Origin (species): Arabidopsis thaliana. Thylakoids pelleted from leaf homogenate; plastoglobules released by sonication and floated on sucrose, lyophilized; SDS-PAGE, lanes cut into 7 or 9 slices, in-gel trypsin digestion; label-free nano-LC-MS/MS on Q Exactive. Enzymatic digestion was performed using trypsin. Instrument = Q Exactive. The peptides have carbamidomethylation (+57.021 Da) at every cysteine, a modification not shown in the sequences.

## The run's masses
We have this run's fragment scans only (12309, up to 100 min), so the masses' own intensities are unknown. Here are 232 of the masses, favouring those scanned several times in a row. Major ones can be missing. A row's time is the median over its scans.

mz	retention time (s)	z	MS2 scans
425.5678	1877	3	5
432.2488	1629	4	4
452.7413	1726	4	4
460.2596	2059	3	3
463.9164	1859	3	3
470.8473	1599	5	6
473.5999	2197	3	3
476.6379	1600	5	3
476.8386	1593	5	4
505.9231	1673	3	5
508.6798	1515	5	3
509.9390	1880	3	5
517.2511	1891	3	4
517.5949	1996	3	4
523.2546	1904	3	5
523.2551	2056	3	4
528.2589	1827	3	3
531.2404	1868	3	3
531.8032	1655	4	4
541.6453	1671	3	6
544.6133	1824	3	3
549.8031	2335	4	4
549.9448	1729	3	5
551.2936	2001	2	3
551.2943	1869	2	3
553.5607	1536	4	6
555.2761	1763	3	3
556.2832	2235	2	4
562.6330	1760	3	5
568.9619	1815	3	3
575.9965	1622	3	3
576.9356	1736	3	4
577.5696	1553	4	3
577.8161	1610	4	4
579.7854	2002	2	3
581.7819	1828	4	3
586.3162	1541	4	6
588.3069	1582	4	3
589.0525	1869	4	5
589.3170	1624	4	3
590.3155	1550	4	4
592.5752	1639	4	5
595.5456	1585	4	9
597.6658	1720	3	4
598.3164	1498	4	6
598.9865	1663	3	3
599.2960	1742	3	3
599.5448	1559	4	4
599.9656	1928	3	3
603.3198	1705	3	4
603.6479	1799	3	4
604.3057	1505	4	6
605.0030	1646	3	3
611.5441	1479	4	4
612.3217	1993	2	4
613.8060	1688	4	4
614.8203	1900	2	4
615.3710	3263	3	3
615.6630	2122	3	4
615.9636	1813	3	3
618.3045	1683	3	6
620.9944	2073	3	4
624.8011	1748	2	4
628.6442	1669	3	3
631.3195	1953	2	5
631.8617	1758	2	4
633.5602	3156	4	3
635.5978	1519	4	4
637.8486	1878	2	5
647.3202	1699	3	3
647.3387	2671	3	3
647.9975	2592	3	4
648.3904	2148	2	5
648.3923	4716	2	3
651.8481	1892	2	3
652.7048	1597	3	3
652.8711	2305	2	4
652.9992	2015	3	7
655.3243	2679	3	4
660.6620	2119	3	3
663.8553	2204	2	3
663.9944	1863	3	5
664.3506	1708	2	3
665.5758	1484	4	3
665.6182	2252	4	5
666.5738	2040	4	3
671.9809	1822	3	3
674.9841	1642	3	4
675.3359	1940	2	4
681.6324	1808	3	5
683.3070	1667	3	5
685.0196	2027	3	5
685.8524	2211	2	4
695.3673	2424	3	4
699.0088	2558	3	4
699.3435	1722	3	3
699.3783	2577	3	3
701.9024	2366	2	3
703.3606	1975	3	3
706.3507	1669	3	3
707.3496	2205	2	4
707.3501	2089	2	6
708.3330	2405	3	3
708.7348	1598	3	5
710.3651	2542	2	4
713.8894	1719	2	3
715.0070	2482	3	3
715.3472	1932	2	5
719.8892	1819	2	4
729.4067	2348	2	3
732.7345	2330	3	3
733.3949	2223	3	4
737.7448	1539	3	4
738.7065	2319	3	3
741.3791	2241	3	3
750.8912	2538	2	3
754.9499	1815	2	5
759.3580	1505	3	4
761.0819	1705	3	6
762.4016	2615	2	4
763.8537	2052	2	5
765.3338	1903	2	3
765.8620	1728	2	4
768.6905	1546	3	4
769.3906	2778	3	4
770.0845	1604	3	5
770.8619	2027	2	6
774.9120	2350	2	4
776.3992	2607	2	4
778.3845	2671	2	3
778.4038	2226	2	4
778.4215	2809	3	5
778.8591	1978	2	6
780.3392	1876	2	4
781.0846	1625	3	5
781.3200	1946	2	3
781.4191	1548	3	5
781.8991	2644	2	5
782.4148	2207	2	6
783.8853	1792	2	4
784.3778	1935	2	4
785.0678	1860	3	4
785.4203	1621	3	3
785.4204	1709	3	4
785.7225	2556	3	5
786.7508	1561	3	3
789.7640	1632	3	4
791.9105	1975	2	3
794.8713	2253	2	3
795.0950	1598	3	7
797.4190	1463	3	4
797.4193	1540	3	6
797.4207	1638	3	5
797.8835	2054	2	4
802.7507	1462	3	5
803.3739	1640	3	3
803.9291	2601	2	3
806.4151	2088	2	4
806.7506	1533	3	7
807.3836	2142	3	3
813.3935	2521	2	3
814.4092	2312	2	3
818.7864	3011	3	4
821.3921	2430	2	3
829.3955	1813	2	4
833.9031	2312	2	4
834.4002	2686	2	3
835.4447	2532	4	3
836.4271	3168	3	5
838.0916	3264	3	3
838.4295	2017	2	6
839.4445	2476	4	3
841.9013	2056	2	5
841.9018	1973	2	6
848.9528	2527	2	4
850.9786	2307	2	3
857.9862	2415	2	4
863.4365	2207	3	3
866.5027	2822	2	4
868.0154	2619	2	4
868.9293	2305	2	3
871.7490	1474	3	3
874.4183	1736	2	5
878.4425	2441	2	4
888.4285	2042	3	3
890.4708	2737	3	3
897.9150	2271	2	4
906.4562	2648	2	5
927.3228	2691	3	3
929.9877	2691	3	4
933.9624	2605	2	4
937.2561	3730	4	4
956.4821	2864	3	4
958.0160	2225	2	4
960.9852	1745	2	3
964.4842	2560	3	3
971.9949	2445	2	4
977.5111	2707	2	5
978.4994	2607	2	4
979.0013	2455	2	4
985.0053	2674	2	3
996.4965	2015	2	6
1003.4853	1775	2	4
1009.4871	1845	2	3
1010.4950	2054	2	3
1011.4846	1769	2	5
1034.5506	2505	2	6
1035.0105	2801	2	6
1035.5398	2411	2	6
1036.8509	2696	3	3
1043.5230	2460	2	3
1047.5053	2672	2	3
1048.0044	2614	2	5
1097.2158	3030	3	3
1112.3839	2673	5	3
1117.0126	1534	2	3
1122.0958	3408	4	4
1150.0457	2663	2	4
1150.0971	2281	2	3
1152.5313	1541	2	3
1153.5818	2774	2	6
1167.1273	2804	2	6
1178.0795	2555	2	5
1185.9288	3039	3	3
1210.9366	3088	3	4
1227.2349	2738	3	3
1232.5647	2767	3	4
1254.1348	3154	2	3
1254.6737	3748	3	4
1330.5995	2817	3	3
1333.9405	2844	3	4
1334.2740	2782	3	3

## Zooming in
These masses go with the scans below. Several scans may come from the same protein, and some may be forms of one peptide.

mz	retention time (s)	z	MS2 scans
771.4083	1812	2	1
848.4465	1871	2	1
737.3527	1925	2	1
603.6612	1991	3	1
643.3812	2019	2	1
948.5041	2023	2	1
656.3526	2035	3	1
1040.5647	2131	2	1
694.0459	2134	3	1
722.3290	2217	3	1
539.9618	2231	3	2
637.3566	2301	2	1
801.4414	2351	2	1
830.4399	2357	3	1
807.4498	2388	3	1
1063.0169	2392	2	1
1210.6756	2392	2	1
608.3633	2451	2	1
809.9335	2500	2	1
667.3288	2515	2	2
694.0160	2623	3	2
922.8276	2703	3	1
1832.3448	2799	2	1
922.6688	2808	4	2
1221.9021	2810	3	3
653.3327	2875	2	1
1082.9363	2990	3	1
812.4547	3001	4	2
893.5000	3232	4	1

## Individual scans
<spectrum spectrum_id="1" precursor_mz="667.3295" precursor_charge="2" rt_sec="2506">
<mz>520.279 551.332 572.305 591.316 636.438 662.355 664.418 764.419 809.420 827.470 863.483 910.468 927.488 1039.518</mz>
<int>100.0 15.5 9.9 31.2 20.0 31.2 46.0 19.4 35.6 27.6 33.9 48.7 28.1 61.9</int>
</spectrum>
Possible identities:
- FFETFAAPFT[Formyl]K, 85%
Peak assignments: y(4) (520.279); y(5) (591.316); y(6) (662.355); y(7) (809.420); y(8) (910.468); y(9) (1039.518)

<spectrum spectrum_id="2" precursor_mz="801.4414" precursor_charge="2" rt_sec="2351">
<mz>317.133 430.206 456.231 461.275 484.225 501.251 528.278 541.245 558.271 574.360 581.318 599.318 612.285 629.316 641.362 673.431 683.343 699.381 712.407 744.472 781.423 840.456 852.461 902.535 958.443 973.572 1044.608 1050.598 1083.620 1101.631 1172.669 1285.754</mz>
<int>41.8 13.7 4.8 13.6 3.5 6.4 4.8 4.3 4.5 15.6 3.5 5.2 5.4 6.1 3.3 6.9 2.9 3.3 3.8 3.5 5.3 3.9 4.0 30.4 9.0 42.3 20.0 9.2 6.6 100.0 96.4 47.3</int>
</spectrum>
Possible identities:
- NAMLAGAATGAVLSAVGK, 99%
Peak assignments: y(5) (461.275); y(6) (574.360); y(7) (673.431); y(8) (744.472); y(10) (902.535); y(11) (973.572); y(12) (1044.608); y(13) (1101.631); y(14) (1172.669); y(15) (1285.754); b(3) (317.133); b(5) (501.251); b(6) (558.271); b(7) (629.316); y(13)-H2O (1083.620); b(5)-NH3 (484.225); b(6)-NH3 (541.245); b(7)-NH3 (612.285)

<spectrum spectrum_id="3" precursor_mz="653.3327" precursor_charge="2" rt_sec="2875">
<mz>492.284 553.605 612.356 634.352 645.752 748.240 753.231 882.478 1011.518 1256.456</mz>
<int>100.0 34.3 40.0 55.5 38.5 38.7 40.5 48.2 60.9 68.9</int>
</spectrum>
Compared with scan 1, the neutral mass is about 27.99 Da lighter. Moved by the same mass: scan 1's y(4) to 492.284, y(6) to 634.352, y(8) to 882.478, y(9) to 1011.518.
Possible identities:
- FFETFAAPFTK, 90%
Peak assignments: y(4) (492.284); y(6) (634.352); y(8) (882.478); y(9) (1011.518)

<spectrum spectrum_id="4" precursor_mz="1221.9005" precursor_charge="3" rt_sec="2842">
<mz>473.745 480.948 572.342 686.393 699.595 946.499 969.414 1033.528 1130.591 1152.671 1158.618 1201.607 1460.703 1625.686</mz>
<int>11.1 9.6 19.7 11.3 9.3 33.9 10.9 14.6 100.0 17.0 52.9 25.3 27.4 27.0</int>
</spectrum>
Possible identities:
- SVYFDLEDLGNTTGQWDVYGSDAPSPYNPLQSK, 90%
Peak assignments: y(5) (572.342); y(6) (686.393); y(8) (946.499); y(8) 2+ (473.745); y(9) (1033.528); y(10) (1130.591); y(11) (1201.607); y(14) (1460.703); b(8) (969.414)

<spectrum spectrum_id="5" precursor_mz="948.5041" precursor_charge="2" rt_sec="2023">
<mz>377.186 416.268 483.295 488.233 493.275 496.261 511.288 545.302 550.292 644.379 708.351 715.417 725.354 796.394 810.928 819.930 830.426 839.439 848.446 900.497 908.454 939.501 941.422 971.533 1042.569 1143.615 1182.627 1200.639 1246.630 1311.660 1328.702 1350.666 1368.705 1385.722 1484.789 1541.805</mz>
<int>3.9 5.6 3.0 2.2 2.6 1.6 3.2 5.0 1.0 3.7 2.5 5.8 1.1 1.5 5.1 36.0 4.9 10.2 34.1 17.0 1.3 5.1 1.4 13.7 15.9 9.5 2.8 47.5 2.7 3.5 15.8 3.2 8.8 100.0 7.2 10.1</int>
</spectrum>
Possible identities:
- SIGPGVGQGTAAGQAVEGIAR, 99%
Peak assignments: y(4) (416.268); y(5) (545.302); y(6) (644.379); y(7) (715.417); y(9) (900.497); y(10) (971.533); y(11) (1042.569); y(12) (1143.615); y(13) (1200.639); y(14) (1328.702); y(15) (1385.722); y(16) (1484.789); y(17) (1541.805); y(18) 2+ (819.930); y(19) 2+ (848.446); b(6) (511.288); y(13)-H2O (1182.627); y(14)-NH3 (1311.660); y(15)-NH3 (1368.705); y(18)-H2O 2+ (810.928); y(19)-H2O 2+ (839.439); b(6)-H2O (493.275); b(7)-H2O (550.292); b(11)-NH3 (908.454); a(6) (483.295); precursor-H2O 2+ (939.501)

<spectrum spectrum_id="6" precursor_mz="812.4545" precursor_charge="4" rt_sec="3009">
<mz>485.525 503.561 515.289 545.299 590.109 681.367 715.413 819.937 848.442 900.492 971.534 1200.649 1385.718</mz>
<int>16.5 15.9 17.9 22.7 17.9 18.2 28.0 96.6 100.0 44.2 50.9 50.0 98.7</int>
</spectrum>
Against scan 5, the neutral mass is about 1350.80 Da heavier. Recurring here: scan 5's y(5), y(7), y(9), y(10), y(13), y(15), y(18) 2+ and y(19) 2+.
Possible identities:
- VSAASVIAAGLAVGLASIGPGVGQGTAAGQAVEGIAR, 90%
Peak assignments: y(5) (545.299); y(7) (715.413); y(9) (900.492); y(10) (971.534); y(13) (1200.649); y(15) (1385.718); y(18) 2+ (819.937); y(19) 2+ (848.442); b(6) (515.289)

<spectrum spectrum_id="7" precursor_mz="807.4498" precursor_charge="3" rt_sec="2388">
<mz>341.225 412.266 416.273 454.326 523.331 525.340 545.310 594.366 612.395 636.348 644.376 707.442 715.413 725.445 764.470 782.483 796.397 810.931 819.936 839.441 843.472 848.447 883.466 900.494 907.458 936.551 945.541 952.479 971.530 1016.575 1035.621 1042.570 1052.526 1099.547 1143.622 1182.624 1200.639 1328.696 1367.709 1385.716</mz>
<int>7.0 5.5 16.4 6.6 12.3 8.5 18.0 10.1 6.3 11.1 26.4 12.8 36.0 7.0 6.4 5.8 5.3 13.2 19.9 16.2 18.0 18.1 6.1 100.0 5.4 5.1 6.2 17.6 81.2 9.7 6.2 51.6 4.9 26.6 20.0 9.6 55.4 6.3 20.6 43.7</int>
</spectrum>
Compared with scan 5, this peptide measures about 524.33 Da heavier. Recurring here: scan 5's y(10), y(11), y(12), y(13), y(14), y(15), y(18) 2+ and y(19) 2+. Shifted by that mass: that scan's b(6) to 1035.621 (b(12) here).
Possible identities:
- LAVGLASIGPGVGQGTAAGQAVEGIAR, 99%
Peak assignments: y(5) (545.310); y(6) (644.376); y(7) (715.413); y(8) (843.472); y(9) (900.494); y(10) (971.530); y(11) (1042.570); y(12) (1143.622); y(13) (1200.639); y(14) (1328.696); y(15) (1385.716); y(18) 2+ (819.936); y(19) 2+ (848.447); b(6) (525.340); b(9) (782.483); b(11) (936.551); b(12) (1035.621); y(9)-NH3 (883.466); y(13)-H2O (1182.624); y(15)-H2O (1367.709); y(18)-H2O 2+ (810.931); y(19)-H2O 2+ (839.441); b(7)-H2O (594.366); b(8)-H2O (707.442); b(9)-H2O (764.470)

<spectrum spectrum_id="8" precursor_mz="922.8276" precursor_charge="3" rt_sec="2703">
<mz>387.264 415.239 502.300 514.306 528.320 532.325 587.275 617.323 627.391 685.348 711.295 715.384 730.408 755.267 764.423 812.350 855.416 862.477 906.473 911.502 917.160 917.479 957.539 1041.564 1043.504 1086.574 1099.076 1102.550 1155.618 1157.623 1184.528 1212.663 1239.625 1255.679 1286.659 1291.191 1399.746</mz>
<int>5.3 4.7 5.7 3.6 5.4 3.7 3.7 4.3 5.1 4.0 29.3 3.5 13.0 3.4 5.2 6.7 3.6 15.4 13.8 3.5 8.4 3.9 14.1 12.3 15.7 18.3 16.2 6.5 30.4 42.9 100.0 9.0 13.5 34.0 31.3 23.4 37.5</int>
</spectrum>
Possible identities:
- NAASLLDDKDPVKLEAENILDDLVR, 99%
Peak assignments: y(4) (502.300); y(5) (617.323); y(6) (730.408); y(8) (957.539); y(9) (1086.574); y(10) (1157.623); y(11) (1286.659); y(12) (1399.746); y(13) 2+ (764.423); y(15) 2+ (862.477); y(18) 2+ (1041.564); y(19) 2+ (1099.076); y(20) 2+ (1155.618); y(22) 2+ (1255.679); y(23) 2+ (1291.191); b(7) (685.348); b(10) (1043.504); b(12) (1239.625); precursor-NH3 3+ (917.160)

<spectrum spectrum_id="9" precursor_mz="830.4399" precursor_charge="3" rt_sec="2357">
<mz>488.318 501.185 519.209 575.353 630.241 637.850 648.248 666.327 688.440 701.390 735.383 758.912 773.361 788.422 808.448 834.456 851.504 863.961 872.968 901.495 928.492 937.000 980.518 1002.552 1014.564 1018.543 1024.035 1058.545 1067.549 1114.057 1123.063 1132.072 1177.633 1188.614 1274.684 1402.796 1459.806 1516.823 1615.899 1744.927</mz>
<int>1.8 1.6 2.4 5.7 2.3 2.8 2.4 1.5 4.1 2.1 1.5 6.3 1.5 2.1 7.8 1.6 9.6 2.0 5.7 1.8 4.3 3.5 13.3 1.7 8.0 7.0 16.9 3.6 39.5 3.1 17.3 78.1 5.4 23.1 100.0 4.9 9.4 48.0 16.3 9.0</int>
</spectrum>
Possible identities:
- LLNNSFVSIKVDREERP[Oxidation]DVDK, 35%
Peak assignments: y(19) 2+ (1132.072); y(20) 2+ (1188.614); b(14) 2+ (808.448); b(15) (1744.927); b(15) 2+ (872.968); y(19)-H2O 2+ (1123.063); b(15)-H2O 2+ (863.961)

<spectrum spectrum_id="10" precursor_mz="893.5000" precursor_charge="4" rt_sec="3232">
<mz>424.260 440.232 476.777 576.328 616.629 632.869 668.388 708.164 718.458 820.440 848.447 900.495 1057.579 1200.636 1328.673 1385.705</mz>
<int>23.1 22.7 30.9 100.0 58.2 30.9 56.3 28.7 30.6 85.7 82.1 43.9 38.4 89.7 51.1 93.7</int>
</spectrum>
Compared with scan 6, this peptide measures about 324.18 Da heavier. Recurring here: scan 6's y(9), y(13), y(15) and y(19) 2+.
Possible identities:
- NPLVSAASVIAAGLAVGLASIGPGVGQGTAAGQAVEGIAR, 60%
Peak assignments: y(9) (900.495); y(13) (1200.636); y(14) (1328.673); y(15) (1385.705); y(19) 2+ (848.447); b(4) (424.260)

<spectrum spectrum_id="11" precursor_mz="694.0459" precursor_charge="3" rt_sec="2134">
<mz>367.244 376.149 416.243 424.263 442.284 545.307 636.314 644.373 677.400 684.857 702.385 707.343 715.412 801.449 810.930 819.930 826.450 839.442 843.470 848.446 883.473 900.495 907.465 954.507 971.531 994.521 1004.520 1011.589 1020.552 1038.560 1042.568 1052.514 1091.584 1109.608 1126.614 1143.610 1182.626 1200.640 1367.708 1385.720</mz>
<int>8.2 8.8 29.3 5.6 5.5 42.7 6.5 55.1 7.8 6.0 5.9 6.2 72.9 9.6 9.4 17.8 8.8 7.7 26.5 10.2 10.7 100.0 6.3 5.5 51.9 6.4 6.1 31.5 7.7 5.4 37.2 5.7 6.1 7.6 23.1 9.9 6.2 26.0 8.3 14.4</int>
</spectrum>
Relative to scan 5, this peptide measures about 184.12 Da heavier. Shared peaks include that scan's y(9), y(10), y(11), y(12), y(13), y(15), y(18) 2+ and y(19) 2+.
Possible identities:
- LASIGPGVGQGTAAGQAVEGIAR, 99%
Peak assignments: y(5) (545.307); y(6) (644.373); y(7) (715.412); y(8) (843.470); y(9) (900.495); y(10) (971.531); y(11) (1042.568); y(12) (1143.610); y(13) (1200.640); y(15) (1385.720); y(18) 2+ (819.930); y(19) 2+ (848.446); b(12) (1038.560); b(13) (1109.608); y(8)-NH3 (826.450); y(9)-NH3 (883.473); y(10)-NH3 (954.507); y(13)-H2O (1182.626); y(15)-H2O (1367.708); y(18)-H2O 2+ (810.930); y(19)-H2O 2+ (839.442); b(8)-H2O (677.400); b(12)-H2O (1020.552); b(13)-H2O (1091.584)

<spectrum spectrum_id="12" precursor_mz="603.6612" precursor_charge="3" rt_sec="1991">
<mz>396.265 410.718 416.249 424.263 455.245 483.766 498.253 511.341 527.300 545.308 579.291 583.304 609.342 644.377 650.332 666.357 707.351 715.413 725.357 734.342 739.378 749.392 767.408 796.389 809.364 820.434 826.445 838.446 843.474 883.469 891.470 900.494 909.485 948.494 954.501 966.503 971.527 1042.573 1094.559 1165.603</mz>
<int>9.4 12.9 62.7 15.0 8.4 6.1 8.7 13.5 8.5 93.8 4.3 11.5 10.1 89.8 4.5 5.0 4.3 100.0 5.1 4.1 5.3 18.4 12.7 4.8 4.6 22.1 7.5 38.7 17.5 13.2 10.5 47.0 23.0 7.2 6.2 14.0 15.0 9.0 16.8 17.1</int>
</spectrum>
Relative to scan 5, the neutral mass is about 87.03 Da lighter. Recurring here: scan 5's y(5), y(6), y(7), y(9), y(10) and y(11). Shifted by that mass: that scan's b(6) to 424.263 (b(5) here).
Possible identities:
- IGPGVGQGTAAGQAVEGIAR, 99%
Peak assignments: y(5) (545.308); y(6) (644.377); y(7) (715.413); y(8) (843.474); y(9) (900.494); y(10) (971.527); y(11) (1042.573); b(5) (424.263); b(7) (609.342); b(8) (666.357); b(9) (767.408); b(10) (838.446); b(11) (909.485); b(12) (966.503); b(13) (1094.559); b(14) (1165.603); y(5)-H2O (527.300); y(8)-NH3 (826.445); y(9)-NH3 (883.469); y(10)-NH3 (954.501); b(9)-H2O (749.392); b(10)-H2O (820.434); b(11)-H2O (891.470); b(12)-H2O (948.494); a(5) (396.265)

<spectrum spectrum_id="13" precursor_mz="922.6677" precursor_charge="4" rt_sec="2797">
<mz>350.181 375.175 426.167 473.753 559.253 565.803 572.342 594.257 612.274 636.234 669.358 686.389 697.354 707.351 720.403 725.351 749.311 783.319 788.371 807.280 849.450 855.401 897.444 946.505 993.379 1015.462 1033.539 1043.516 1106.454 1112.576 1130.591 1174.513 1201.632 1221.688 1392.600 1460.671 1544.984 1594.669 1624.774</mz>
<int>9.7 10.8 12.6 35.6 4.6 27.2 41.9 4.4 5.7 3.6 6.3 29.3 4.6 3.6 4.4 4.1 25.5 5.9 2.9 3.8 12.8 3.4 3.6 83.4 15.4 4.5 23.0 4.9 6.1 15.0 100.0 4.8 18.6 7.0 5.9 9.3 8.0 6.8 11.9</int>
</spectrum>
Possible identities:
- SVYFDLEDLGNTTGQWDVYGSDAPSPYNPLQSK + an aluminium ion in place of three protons (+23.958 Da) (site open), 40%
Peak assignments: y(5) (572.342); y(6) (686.389); y(7) (849.450); y(8) (946.505); y(8) 2+ (473.753); y(9) (1033.539); y(10) (1130.591); y(10) 2+ (565.803); y(11) (1201.632); b(5) (636.234); b(6) (749.311); b(8) (993.379); b(9) (1106.454); y(6)-NH3 (669.358); y(10)-H2O (1112.576); int. PSPYN (559.253)

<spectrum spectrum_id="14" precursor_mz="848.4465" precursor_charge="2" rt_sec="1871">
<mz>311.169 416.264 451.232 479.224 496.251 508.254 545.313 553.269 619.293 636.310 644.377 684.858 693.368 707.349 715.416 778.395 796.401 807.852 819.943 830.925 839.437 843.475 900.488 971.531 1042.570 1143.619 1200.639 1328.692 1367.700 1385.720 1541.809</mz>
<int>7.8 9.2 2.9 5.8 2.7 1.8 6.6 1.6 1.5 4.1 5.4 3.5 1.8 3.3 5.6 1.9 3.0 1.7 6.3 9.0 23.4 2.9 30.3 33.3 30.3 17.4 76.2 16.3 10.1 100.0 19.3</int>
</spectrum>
Against scan 12, this peptide measures about 113.08 Da lighter. The peaks in common include that scan's y(5), y(6), y(7), y(8), y(9), y(10) and y(11). Shifted by that mass: that scan's b(7) to 496.251 (b(6) here), b(8) to 553.269 (b(7) here), b(11) to 796.401 (b(10) here).
Possible identities:
- GPGVGQGTAAGQAVEGIAR, 99%
Peak assignments: y(4) (416.264); y(5) (545.313); y(6) (644.377); y(7) (715.416); y(8) (843.475); y(9) (900.488); y(10) (971.531); y(11) (1042.570); y(12) (1143.619); y(13) (1200.639); y(14) (1328.692); y(15) (1385.720); y(15) 2+ (693.368); y(17) (1541.809); y(18) 2+ (819.943); b(4) (311.169); b(6) (496.251); b(7) (553.269); b(10) (796.401); y(15)-H2O (1367.700); y(15)-NH3 2+ (684.858); b(6)-NH3 (479.224); b(8)-H2O (636.310); b(9)-H2O (707.349); b(10)-H2O (778.395); precursor-H2O 2+ (839.437)

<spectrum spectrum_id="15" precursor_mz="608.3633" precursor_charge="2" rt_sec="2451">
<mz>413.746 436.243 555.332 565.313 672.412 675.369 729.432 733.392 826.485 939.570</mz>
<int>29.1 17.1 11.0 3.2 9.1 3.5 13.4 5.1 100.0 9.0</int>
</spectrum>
Possible identities:
- LYIPGPLAFPK, 90%
Peak assignments: y(6) (672.412); y(7) (729.432); y(8) (826.485); y(8) 2+ (413.746); y(9) (939.570)

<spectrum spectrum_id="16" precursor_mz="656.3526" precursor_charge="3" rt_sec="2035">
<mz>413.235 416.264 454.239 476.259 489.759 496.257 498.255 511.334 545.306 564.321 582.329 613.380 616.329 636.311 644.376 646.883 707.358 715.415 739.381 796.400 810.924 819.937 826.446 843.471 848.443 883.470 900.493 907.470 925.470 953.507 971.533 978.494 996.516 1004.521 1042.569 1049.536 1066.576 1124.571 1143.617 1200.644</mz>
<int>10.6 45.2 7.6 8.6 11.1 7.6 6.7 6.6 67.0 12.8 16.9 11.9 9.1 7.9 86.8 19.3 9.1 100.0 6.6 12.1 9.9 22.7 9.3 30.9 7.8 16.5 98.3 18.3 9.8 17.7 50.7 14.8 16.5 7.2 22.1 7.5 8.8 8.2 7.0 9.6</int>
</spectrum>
Against scan 5, this peptide measures about 71.04 Da heavier. Recurring here: scan 5's y(7), y(9), y(10), y(11), y(12), y(13), y(18) 2+ and y(19) 2+. Shifted by that mass: that scan's b(6) to 582.329 (b(7) here).
Possible identities:
- ASIGPGVGQGTAAGQAVEGIAR, 99%
Peak assignments: y(4) (416.264); y(5) (545.306); y(6) (644.376); y(7) (715.415); y(8) (843.471); y(9) (900.493); y(10) (971.533); y(11) (1042.569); y(12) (1143.617); y(13) (1200.644); y(18) 2+ (819.937); y(19) 2+ (848.443); b(7) (582.329); b(11) (925.470); b(12) (996.516); b(14) (1124.571); y(8)-NH3 (826.446); y(8)-H2O 2+ (413.235); y(9)-NH3 (883.470); y(18)-H2O 2+ (810.924); b(7)-H2O (564.321); b(11)-H2O (907.470); b(12)-H2O (978.494); b(13)-H2O (1049.536); int. PGVGQG (496.257)

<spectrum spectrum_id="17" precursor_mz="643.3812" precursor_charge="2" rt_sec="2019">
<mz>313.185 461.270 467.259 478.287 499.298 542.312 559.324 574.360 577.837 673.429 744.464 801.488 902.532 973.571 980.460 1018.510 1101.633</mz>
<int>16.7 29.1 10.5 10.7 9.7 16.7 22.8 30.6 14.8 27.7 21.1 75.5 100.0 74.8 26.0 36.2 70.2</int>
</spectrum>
Against scan 2, the neutral mass is about 316.12 Da lighter. Shared peaks include that scan's y(5), y(6), y(7), y(8), y(10), y(11) and y(13).
Possible identities:
- LAGAATGAVLSAVGK, 99%
Peak assignments: y(5) (461.270); y(6) (574.360); y(7) (673.429); y(8) (744.464); y(9) (801.488); y(10) (902.532); y(11) (973.571); y(13) (1101.633); b(4) (313.185); y(11)-H2O 2+ (478.287); y(13)-H2O 2+ (542.312); y(14)-H2O 2+ (577.837); b(6)-H2O (467.259)

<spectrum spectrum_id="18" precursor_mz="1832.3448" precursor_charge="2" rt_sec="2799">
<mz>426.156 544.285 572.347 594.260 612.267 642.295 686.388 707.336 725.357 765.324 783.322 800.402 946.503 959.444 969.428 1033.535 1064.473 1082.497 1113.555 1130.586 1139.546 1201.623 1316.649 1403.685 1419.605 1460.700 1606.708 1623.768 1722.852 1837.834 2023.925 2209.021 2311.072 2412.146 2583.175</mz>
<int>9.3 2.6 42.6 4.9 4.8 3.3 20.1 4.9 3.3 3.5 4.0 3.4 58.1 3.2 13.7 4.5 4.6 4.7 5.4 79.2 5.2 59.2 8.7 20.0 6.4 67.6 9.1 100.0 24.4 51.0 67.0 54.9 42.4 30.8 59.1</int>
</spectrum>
The same neutral mass as scan 4, in a different charge state. Shared peaks include scan 4's b(8), y(5), y(6), y(8), y(9), y(10), y(11) and y(14).
Possible identities:
- SVYFDLEDLGNTTGQWDVYGSDAPSPYNPLQSK, 99%
Peak assignments: y(5) (572.347); y(6) (686.388); y(8) (946.503); y(9) (1033.535); y(10) (1130.586); y(11) (1201.623); y(12) (1316.649); y(13) (1403.685); y(14) (1460.700); y(15) (1623.768); y(16) (1722.852); y(17) (1837.834); y(18) (2023.925); y(20) (2209.021); b(5) (612.267); b(6) (725.357); b(8) (969.428); b(9) (1082.497); b(10) (1139.546); y(10)-NH3 (1113.555); b(5)-H2O (594.260); b(6)-H2O (707.336)

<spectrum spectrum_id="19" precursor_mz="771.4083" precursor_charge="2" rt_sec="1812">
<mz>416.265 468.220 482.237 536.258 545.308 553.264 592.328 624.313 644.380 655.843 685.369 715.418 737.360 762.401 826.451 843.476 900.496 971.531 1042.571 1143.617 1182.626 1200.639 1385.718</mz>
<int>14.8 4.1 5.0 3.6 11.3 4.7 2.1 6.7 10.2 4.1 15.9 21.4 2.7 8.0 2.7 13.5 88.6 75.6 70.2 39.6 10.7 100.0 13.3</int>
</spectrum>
Compared with scan 14, the neutral mass is about 154.08 Da lighter. Shared peaks include that scan's y(7), y(8), y(9), y(10), y(11), y(12), y(13) and y(15).
Possible identities:
- GVGQGTAAGQAVEGIAR, 99%
Peak assignments: y(4) (416.265); y(5) (545.308); y(6) (644.380); y(7) (715.418); y(8) (843.476); y(9) (900.496); y(10) (971.531); y(11) (1042.571); y(12) (1143.617); y(13) (1200.639); y(15) (1385.718); y(8)-NH3 (826.451); y(13)-H2O (1182.626); y(14)-H2O 2+ (655.843); b(6)-H2O (482.237); b(8)-H2O (624.313); precursor-H2O 2+ (762.401)

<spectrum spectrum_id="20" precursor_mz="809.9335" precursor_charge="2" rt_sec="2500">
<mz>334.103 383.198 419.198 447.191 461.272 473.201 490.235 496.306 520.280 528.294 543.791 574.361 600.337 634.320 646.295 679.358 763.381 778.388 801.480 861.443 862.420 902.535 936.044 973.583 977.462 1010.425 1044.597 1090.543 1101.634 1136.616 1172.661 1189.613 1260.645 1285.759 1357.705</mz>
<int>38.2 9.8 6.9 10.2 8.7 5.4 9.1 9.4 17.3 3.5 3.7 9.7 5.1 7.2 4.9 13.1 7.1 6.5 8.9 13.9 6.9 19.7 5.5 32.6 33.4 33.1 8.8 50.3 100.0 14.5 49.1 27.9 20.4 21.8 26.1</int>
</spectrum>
Compared with scan 2, the neutral mass is about 16.98 Da heavier. Recurring here: that scan's y(5), y(6), y(10), y(11), y(12), y(13), y(14) and y(15). Moved by the same mass: that scan's b(7) to 646.295.
Possible identities:
- N[Deamidated]AM[Oxidation]LAGAATGAVLSAVGK, 95%
Peak assignments: y(5) (461.272); y(6) (574.361); y(9) (801.480); y(10) (902.535); y(11) (973.583); y(12) (1044.597); y(13) (1101.634); y(14) (1172.661); y(15) (1285.759); b(3) (334.103); b(4) (447.191); b(7) (646.295); a(4) (419.198)

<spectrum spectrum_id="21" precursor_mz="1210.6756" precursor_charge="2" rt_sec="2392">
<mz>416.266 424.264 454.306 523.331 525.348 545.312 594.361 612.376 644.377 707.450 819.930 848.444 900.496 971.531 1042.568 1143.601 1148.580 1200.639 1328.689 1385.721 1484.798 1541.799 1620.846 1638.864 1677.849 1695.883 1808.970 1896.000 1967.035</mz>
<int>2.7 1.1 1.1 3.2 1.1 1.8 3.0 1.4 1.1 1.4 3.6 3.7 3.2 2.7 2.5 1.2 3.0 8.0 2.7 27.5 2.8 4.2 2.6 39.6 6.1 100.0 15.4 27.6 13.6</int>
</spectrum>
Same neutral mass as scan 7, in a different charge state and at about the same time. The peaks in common include scan 7's y(10), y(11), y(12), y(13), y(14), y(15), y(18) 2+ and y(19) 2+.
Possible identities:
- LAVGLASIGPGVGQGTAAGQAVEGIAR, 99%
Peak assignments: y(4) (416.266); y(5) (545.312); y(6) (644.377); y(9) (900.496); y(10) (971.531); y(11) (1042.568); y(12) (1143.601); y(13) (1200.639); y(14) (1328.689); y(15) (1385.721); y(16) (1484.798); y(17) (1541.799); y(18) (1638.864); y(18) 2+ (819.930); y(19) (1695.883); y(19) 2+ (848.444); y(20) (1808.970); y(21) (1896.000); y(22) (1967.035); b(5) (454.306); b(6) (525.348); b(7) (612.376); y(18)-H2O (1620.846); b(7)-H2O (594.361); b(8)-H2O (707.450)

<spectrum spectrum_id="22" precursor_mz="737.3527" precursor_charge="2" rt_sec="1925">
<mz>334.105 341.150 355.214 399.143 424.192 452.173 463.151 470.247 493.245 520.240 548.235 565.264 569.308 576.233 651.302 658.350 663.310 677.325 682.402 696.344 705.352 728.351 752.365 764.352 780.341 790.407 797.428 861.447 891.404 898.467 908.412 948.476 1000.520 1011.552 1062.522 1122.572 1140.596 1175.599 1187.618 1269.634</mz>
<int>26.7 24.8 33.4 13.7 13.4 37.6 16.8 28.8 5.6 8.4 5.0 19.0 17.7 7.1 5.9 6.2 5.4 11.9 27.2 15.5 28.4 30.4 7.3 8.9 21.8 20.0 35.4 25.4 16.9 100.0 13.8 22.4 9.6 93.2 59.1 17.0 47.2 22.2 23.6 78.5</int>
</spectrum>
Possible identities:
- GM[Oxidation]EELTDIVDHAK, 99%
Peak assignments: y(3) (355.214); y(5) (569.308); y(7) (797.428); y(8) (898.467); y(9) (1011.552); y(10) (1140.596); y(11) (1269.634); b(3) (334.105); b(4) (463.151); b(5) (576.233); y(10)-H2O (1122.572); precursor-CH4SO 2+ (705.352); precursor-H2O 2+ (728.351)
Apparently also in the isolation window: IGQLNSAIDNVSSR, 2+, precursor 737.39. Ions: y(6) (677.325); y(7) (790.407); y(8) (861.447); y(9) (948.476); y(10) (1062.522)

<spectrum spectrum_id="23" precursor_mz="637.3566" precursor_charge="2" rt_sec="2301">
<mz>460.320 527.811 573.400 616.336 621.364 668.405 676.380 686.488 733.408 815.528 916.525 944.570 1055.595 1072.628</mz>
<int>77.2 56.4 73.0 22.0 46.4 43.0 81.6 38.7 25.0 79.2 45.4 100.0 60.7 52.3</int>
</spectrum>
Possible identities:
- SNQEEIISLLK, 99%
Peak assignments: y(4) (460.320); y(5) (573.400); y(6) (686.488); y(7) (815.528); y(8) (944.570); y(9) (1072.628); y(9)-NH3 (1055.595); y(9)-H2O 2+ (527.811)

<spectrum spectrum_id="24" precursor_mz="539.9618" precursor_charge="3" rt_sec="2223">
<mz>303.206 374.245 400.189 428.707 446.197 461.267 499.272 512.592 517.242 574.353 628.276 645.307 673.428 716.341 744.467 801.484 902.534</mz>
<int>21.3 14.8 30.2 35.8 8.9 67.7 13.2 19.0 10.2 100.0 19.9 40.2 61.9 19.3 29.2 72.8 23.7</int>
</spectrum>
Against scan 20, this peptide measures about 0.99 Da lighter. Shared peaks include scan 20's y(5), y(6), y(9) and y(10). Moved by the same mass: that scan's b(7) to 645.307.
Possible identities:
- NAM[Oxidation]LAGAATGAVLSAVGK, 99%
Peak assignments: y(3) (303.206); y(4) (374.245); y(5) (461.267); y(6) (574.353); y(7) (673.428); y(8) (744.467); y(9) (801.484); y(10) (902.534); b(5) (517.242); b(7) (645.307); b(8) (716.341); b(7)-NH3 (628.276)

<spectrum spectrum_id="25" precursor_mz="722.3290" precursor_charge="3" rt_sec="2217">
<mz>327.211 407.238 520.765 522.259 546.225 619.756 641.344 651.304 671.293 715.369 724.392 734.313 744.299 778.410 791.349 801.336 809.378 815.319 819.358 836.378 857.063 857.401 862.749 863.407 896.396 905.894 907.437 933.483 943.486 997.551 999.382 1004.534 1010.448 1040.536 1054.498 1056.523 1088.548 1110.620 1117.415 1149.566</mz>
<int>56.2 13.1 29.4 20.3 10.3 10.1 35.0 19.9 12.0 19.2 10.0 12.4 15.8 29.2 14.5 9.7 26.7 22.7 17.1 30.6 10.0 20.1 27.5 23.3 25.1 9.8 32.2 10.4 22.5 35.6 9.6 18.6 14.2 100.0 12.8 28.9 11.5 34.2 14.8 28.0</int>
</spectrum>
Possible identities:
- VLNLEEGGAFTNSSAEDM[Oxidation]LK + an aluminium ion in place of three protons (+23.958 Da) (site open), 40%
Peak assignments: y(3) (407.238); y(4) (522.259); y(5) (651.304); y(7) (809.378); y(8) (896.396); y(9) (1010.448); b(8) (836.378); b(10) (1054.498); y(7)-H2O (791.349); b(8)-NH3 (819.358)

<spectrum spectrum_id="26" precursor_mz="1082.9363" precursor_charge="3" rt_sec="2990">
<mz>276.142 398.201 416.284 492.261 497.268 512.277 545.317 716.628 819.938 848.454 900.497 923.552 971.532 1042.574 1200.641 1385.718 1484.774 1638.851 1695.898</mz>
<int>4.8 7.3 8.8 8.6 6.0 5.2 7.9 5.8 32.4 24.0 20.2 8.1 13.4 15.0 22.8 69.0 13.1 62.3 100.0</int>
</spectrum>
The same neutral mass as scan 6, at another charge and at about the same time. Shared peaks include that scan's y(9), y(10), y(13), y(15), y(18) 2+ and y(19) 2+.
Possible identities:
- VSAASVIAAGLAVGLASIGPGVGQGTAAGQAVEGIAR, 60%
Peak assignments: y(5) (545.317); y(9) (900.497); y(10) (971.532); y(11) (1042.574); y(13) (1200.641); y(15) (1385.718); y(16) (1484.774); y(18) (1638.851); y(18) 2+ (819.938); y(19) (1695.898); y(19) 2+ (848.454); b(5)-H2O (398.201); b(6)-H2O (497.268)

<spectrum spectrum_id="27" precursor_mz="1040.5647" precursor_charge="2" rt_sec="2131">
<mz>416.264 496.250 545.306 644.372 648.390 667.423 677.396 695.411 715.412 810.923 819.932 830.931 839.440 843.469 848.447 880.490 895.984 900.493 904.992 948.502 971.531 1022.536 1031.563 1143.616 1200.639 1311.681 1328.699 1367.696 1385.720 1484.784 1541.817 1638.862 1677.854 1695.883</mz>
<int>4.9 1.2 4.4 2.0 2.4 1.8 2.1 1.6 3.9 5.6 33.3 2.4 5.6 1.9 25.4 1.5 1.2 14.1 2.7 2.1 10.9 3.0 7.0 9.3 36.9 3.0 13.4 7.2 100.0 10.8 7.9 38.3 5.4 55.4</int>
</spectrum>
The same neutral mass as scan 11, in a different charge state and at about the same time. Recurring here: scan 11's y(8), y(9), y(10), y(12), y(13), y(15), y(18) 2+ and y(19) 2+.
Possible identities:
- LASIGPGVGQGTAAGQAVEGIAR, 99%
Peak assignments: y(4) (416.264); y(5) (545.306); y(6) (644.372); y(7) (715.412); y(8) (843.469); y(9) (900.493); y(10) (971.531); y(12) (1143.616); y(13) (1200.639); y(14) (1328.699); y(15) (1385.720); y(16) (1484.784); y(17) (1541.817); y(18) (1638.862); y(18) 2+ (819.932); y(19) (1695.883); y(19) 2+ (848.447); y(20) 2+ (904.992); y(21) 2+ (948.502); b(8) (695.411); b(10) (880.490); y(14)-NH3 (1311.681); y(15)-H2O (1367.696); y(18)-H2O 2+ (810.923); y(19)-H2O (1677.854); y(19)-H2O 2+ (839.440); y(20)-H2O 2+ (895.984); b(8)-H2O (677.396); precursor-H2O 2+ (1031.563); int. PGVGQG (496.250)

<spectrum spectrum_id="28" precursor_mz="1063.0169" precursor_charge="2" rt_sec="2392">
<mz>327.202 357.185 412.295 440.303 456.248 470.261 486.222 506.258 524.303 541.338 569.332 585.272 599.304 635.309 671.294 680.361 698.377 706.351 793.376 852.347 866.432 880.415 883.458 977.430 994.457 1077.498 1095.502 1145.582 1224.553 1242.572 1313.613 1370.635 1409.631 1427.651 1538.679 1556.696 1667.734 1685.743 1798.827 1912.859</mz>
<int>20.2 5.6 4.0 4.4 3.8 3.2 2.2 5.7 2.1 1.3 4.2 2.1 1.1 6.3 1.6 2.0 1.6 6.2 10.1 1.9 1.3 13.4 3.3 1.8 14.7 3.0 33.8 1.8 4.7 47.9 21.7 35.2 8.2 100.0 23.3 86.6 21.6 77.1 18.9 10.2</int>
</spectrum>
Possible identities:
- VLNLEEGGAFTNSSAEDMLK, 99%
Peak assignments: y(5) (635.309); y(6) (706.351); y(7) (793.376); y(8) (880.415); y(9) (994.457); y(10) (1095.502); y(11) (1242.572); y(12) (1313.613); y(13) (1370.635); y(14) (1427.651); y(15) (1556.696); y(16) (1685.743); y(17) (1798.827); y(18) (1912.859); b(3) (327.202); b(5) (569.332); b(6) (698.377); b(9) (883.458); y(9)-NH3 (977.430); y(10)-H2O (1077.498); y(11)-H2O (1224.553); y(14)-H2O (1409.631); y(15)-H2O (1538.679); y(16)-H2O (1667.734); b(6)-H2O (680.361); b(9)-NH3 (866.432); a(5) (541.338); int. LNLE (470.261); int. NLEE (486.222)

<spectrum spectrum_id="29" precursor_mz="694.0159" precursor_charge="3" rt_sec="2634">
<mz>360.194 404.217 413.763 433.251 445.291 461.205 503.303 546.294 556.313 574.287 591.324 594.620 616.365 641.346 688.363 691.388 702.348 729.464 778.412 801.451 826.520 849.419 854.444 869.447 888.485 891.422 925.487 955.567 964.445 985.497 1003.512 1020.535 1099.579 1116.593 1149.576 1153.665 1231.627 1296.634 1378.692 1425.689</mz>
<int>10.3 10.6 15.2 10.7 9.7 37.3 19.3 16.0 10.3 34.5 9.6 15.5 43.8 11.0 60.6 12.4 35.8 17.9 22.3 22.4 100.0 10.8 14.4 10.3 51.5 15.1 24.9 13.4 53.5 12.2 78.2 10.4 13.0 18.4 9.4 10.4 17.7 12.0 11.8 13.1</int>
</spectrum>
Possible identities: no peptide assigned
Seems to contain ions of: FPYVLAYAPTEPILVQTR, 3+, precursor 693.39. Ions: y(6) (729.464); y(7) (826.520); b(7) (854.444); b(8) (925.487); y(10) (1153.665)

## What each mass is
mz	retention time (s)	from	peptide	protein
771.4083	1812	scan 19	GVGQGTAAGQAVEGIAR	rps2
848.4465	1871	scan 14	GPGVGQGTAAGQAVEGIAR	rps2
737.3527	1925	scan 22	GM[Oxidation]EELTDIVDHAK	At3g12260
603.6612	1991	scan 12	IGPGVGQGTAAGQAVEGIAR	rps2
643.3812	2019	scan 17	LAGAATGAVLSAVGK	OEP161
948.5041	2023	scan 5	SIGPGVGQGTAAGQAVEGIAR	rps2
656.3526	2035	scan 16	ASIGPGVGQGTAAGQAVEGIAR	rps2
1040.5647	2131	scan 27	LASIGPGVGQGTAAGQAVEGIAR	rps2
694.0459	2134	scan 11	LASIGPGVGQGTAAGQAVEGIAR	rps2
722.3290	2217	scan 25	VLNLEEGGAFTNSSAEDM[Oxidation]LK, carrying an aluminium ion in place of three protons (+23.958 Da) at an undetermined site (only a guess)	PRXIIE, if the peptide is right
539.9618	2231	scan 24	NAM[Oxidation]LAGAATGAVLSAVGK	OEP161
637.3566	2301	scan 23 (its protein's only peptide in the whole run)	SNQEEIISLLK	F28A21.150 (rests on one peptide)
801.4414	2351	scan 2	NAMLAGAATGAVLSAVGK	OEP161
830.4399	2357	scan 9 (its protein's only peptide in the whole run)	LLNNSFVSIKVDREERP[Oxidation]DVDK (only a guess)	hypothetical protein (A0A7G2EZS6), if the peptide is right (rests on one peptide)
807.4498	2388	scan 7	LAVGLASIGPGVGQGTAAGQAVEGIAR	rps2
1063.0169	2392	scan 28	VLNLEEGGAFTNSSAEDMLK	PRXIIE
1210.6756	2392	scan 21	LAVGLASIGPGVGQGTAAGQAVEGIAR	rps2
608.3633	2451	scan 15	LYIPGPLAFPK	FKBP16-3
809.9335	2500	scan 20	N[Deamidated]AM[Oxidation]LAGAATGAVLSAVGK	OEP161
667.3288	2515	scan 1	FFETFAAPFT[Formyl]K	PSAH1 (or a close relative)
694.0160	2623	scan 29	unassigned	-
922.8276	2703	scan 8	NAASLLDDKDPVKLEAENILDDLVR	Plasma membrane fusion protein (F4K329)
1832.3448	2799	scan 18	SVYFDLEDLGNTTGQWDVYGSDAPSPYNPLQSK	PSAH1 (or a close relative)
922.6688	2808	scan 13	SVYFDLEDLGNTTGQWDVYGSDAPSPYNPLQSK, carrying an aluminium ion in place of three protons (+23.958 Da) at an undetermined site (only a guess)	PSAH1 (or a close relative), if the peptide is right
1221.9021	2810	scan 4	SVYFDLEDLGNTTGQWDVYGSDAPSPYNPLQSK	PSAH1 (or a close relative)
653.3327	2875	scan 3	FFETFAAPFTK	PSAH1 (or a close relative)
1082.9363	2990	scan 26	VSAASVIAAGLAVGLASIGPGVGQGTAAGQAVEGIAR (uncertain)	rps2, if the peptide is right
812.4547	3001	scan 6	VSAASVIAAGLAVGLASIGPGVGQGTAAGQAVEGIAR	rps2
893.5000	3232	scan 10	NPLVSAASVIAAGLAVGLASIGPGVGQGTAAGQAVEGIAR (uncertain)	rps2, if the peptide is right

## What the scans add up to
- Scans 1, 3, 4 and 18: 2 peptides of Photosystem I reaction center subunit VI-1, chloroplastic (PSAH1, Q9SUI7). These scans cover residues 56-99 of its 145 residues. Each could also come from a close relative. Scan 13 may belong here too.
- Scans 2, 17, 20 and 24: 2 peptides of Outer envelope pore protein 16-1, chloroplastic (OEP161, Q9ZV24). These scans cover residues 102-119 of its 148 residues.
- Scans 5, 6, 7, 11, 12, 14, 16, 19, 21 and 27: 8 peptides of Small ribosomal subunit protein uS2c (rps2, A0A7G2FND8). These scans cover residues 263-299 of its 319 residues. Scans 10 and 26 may belong here too.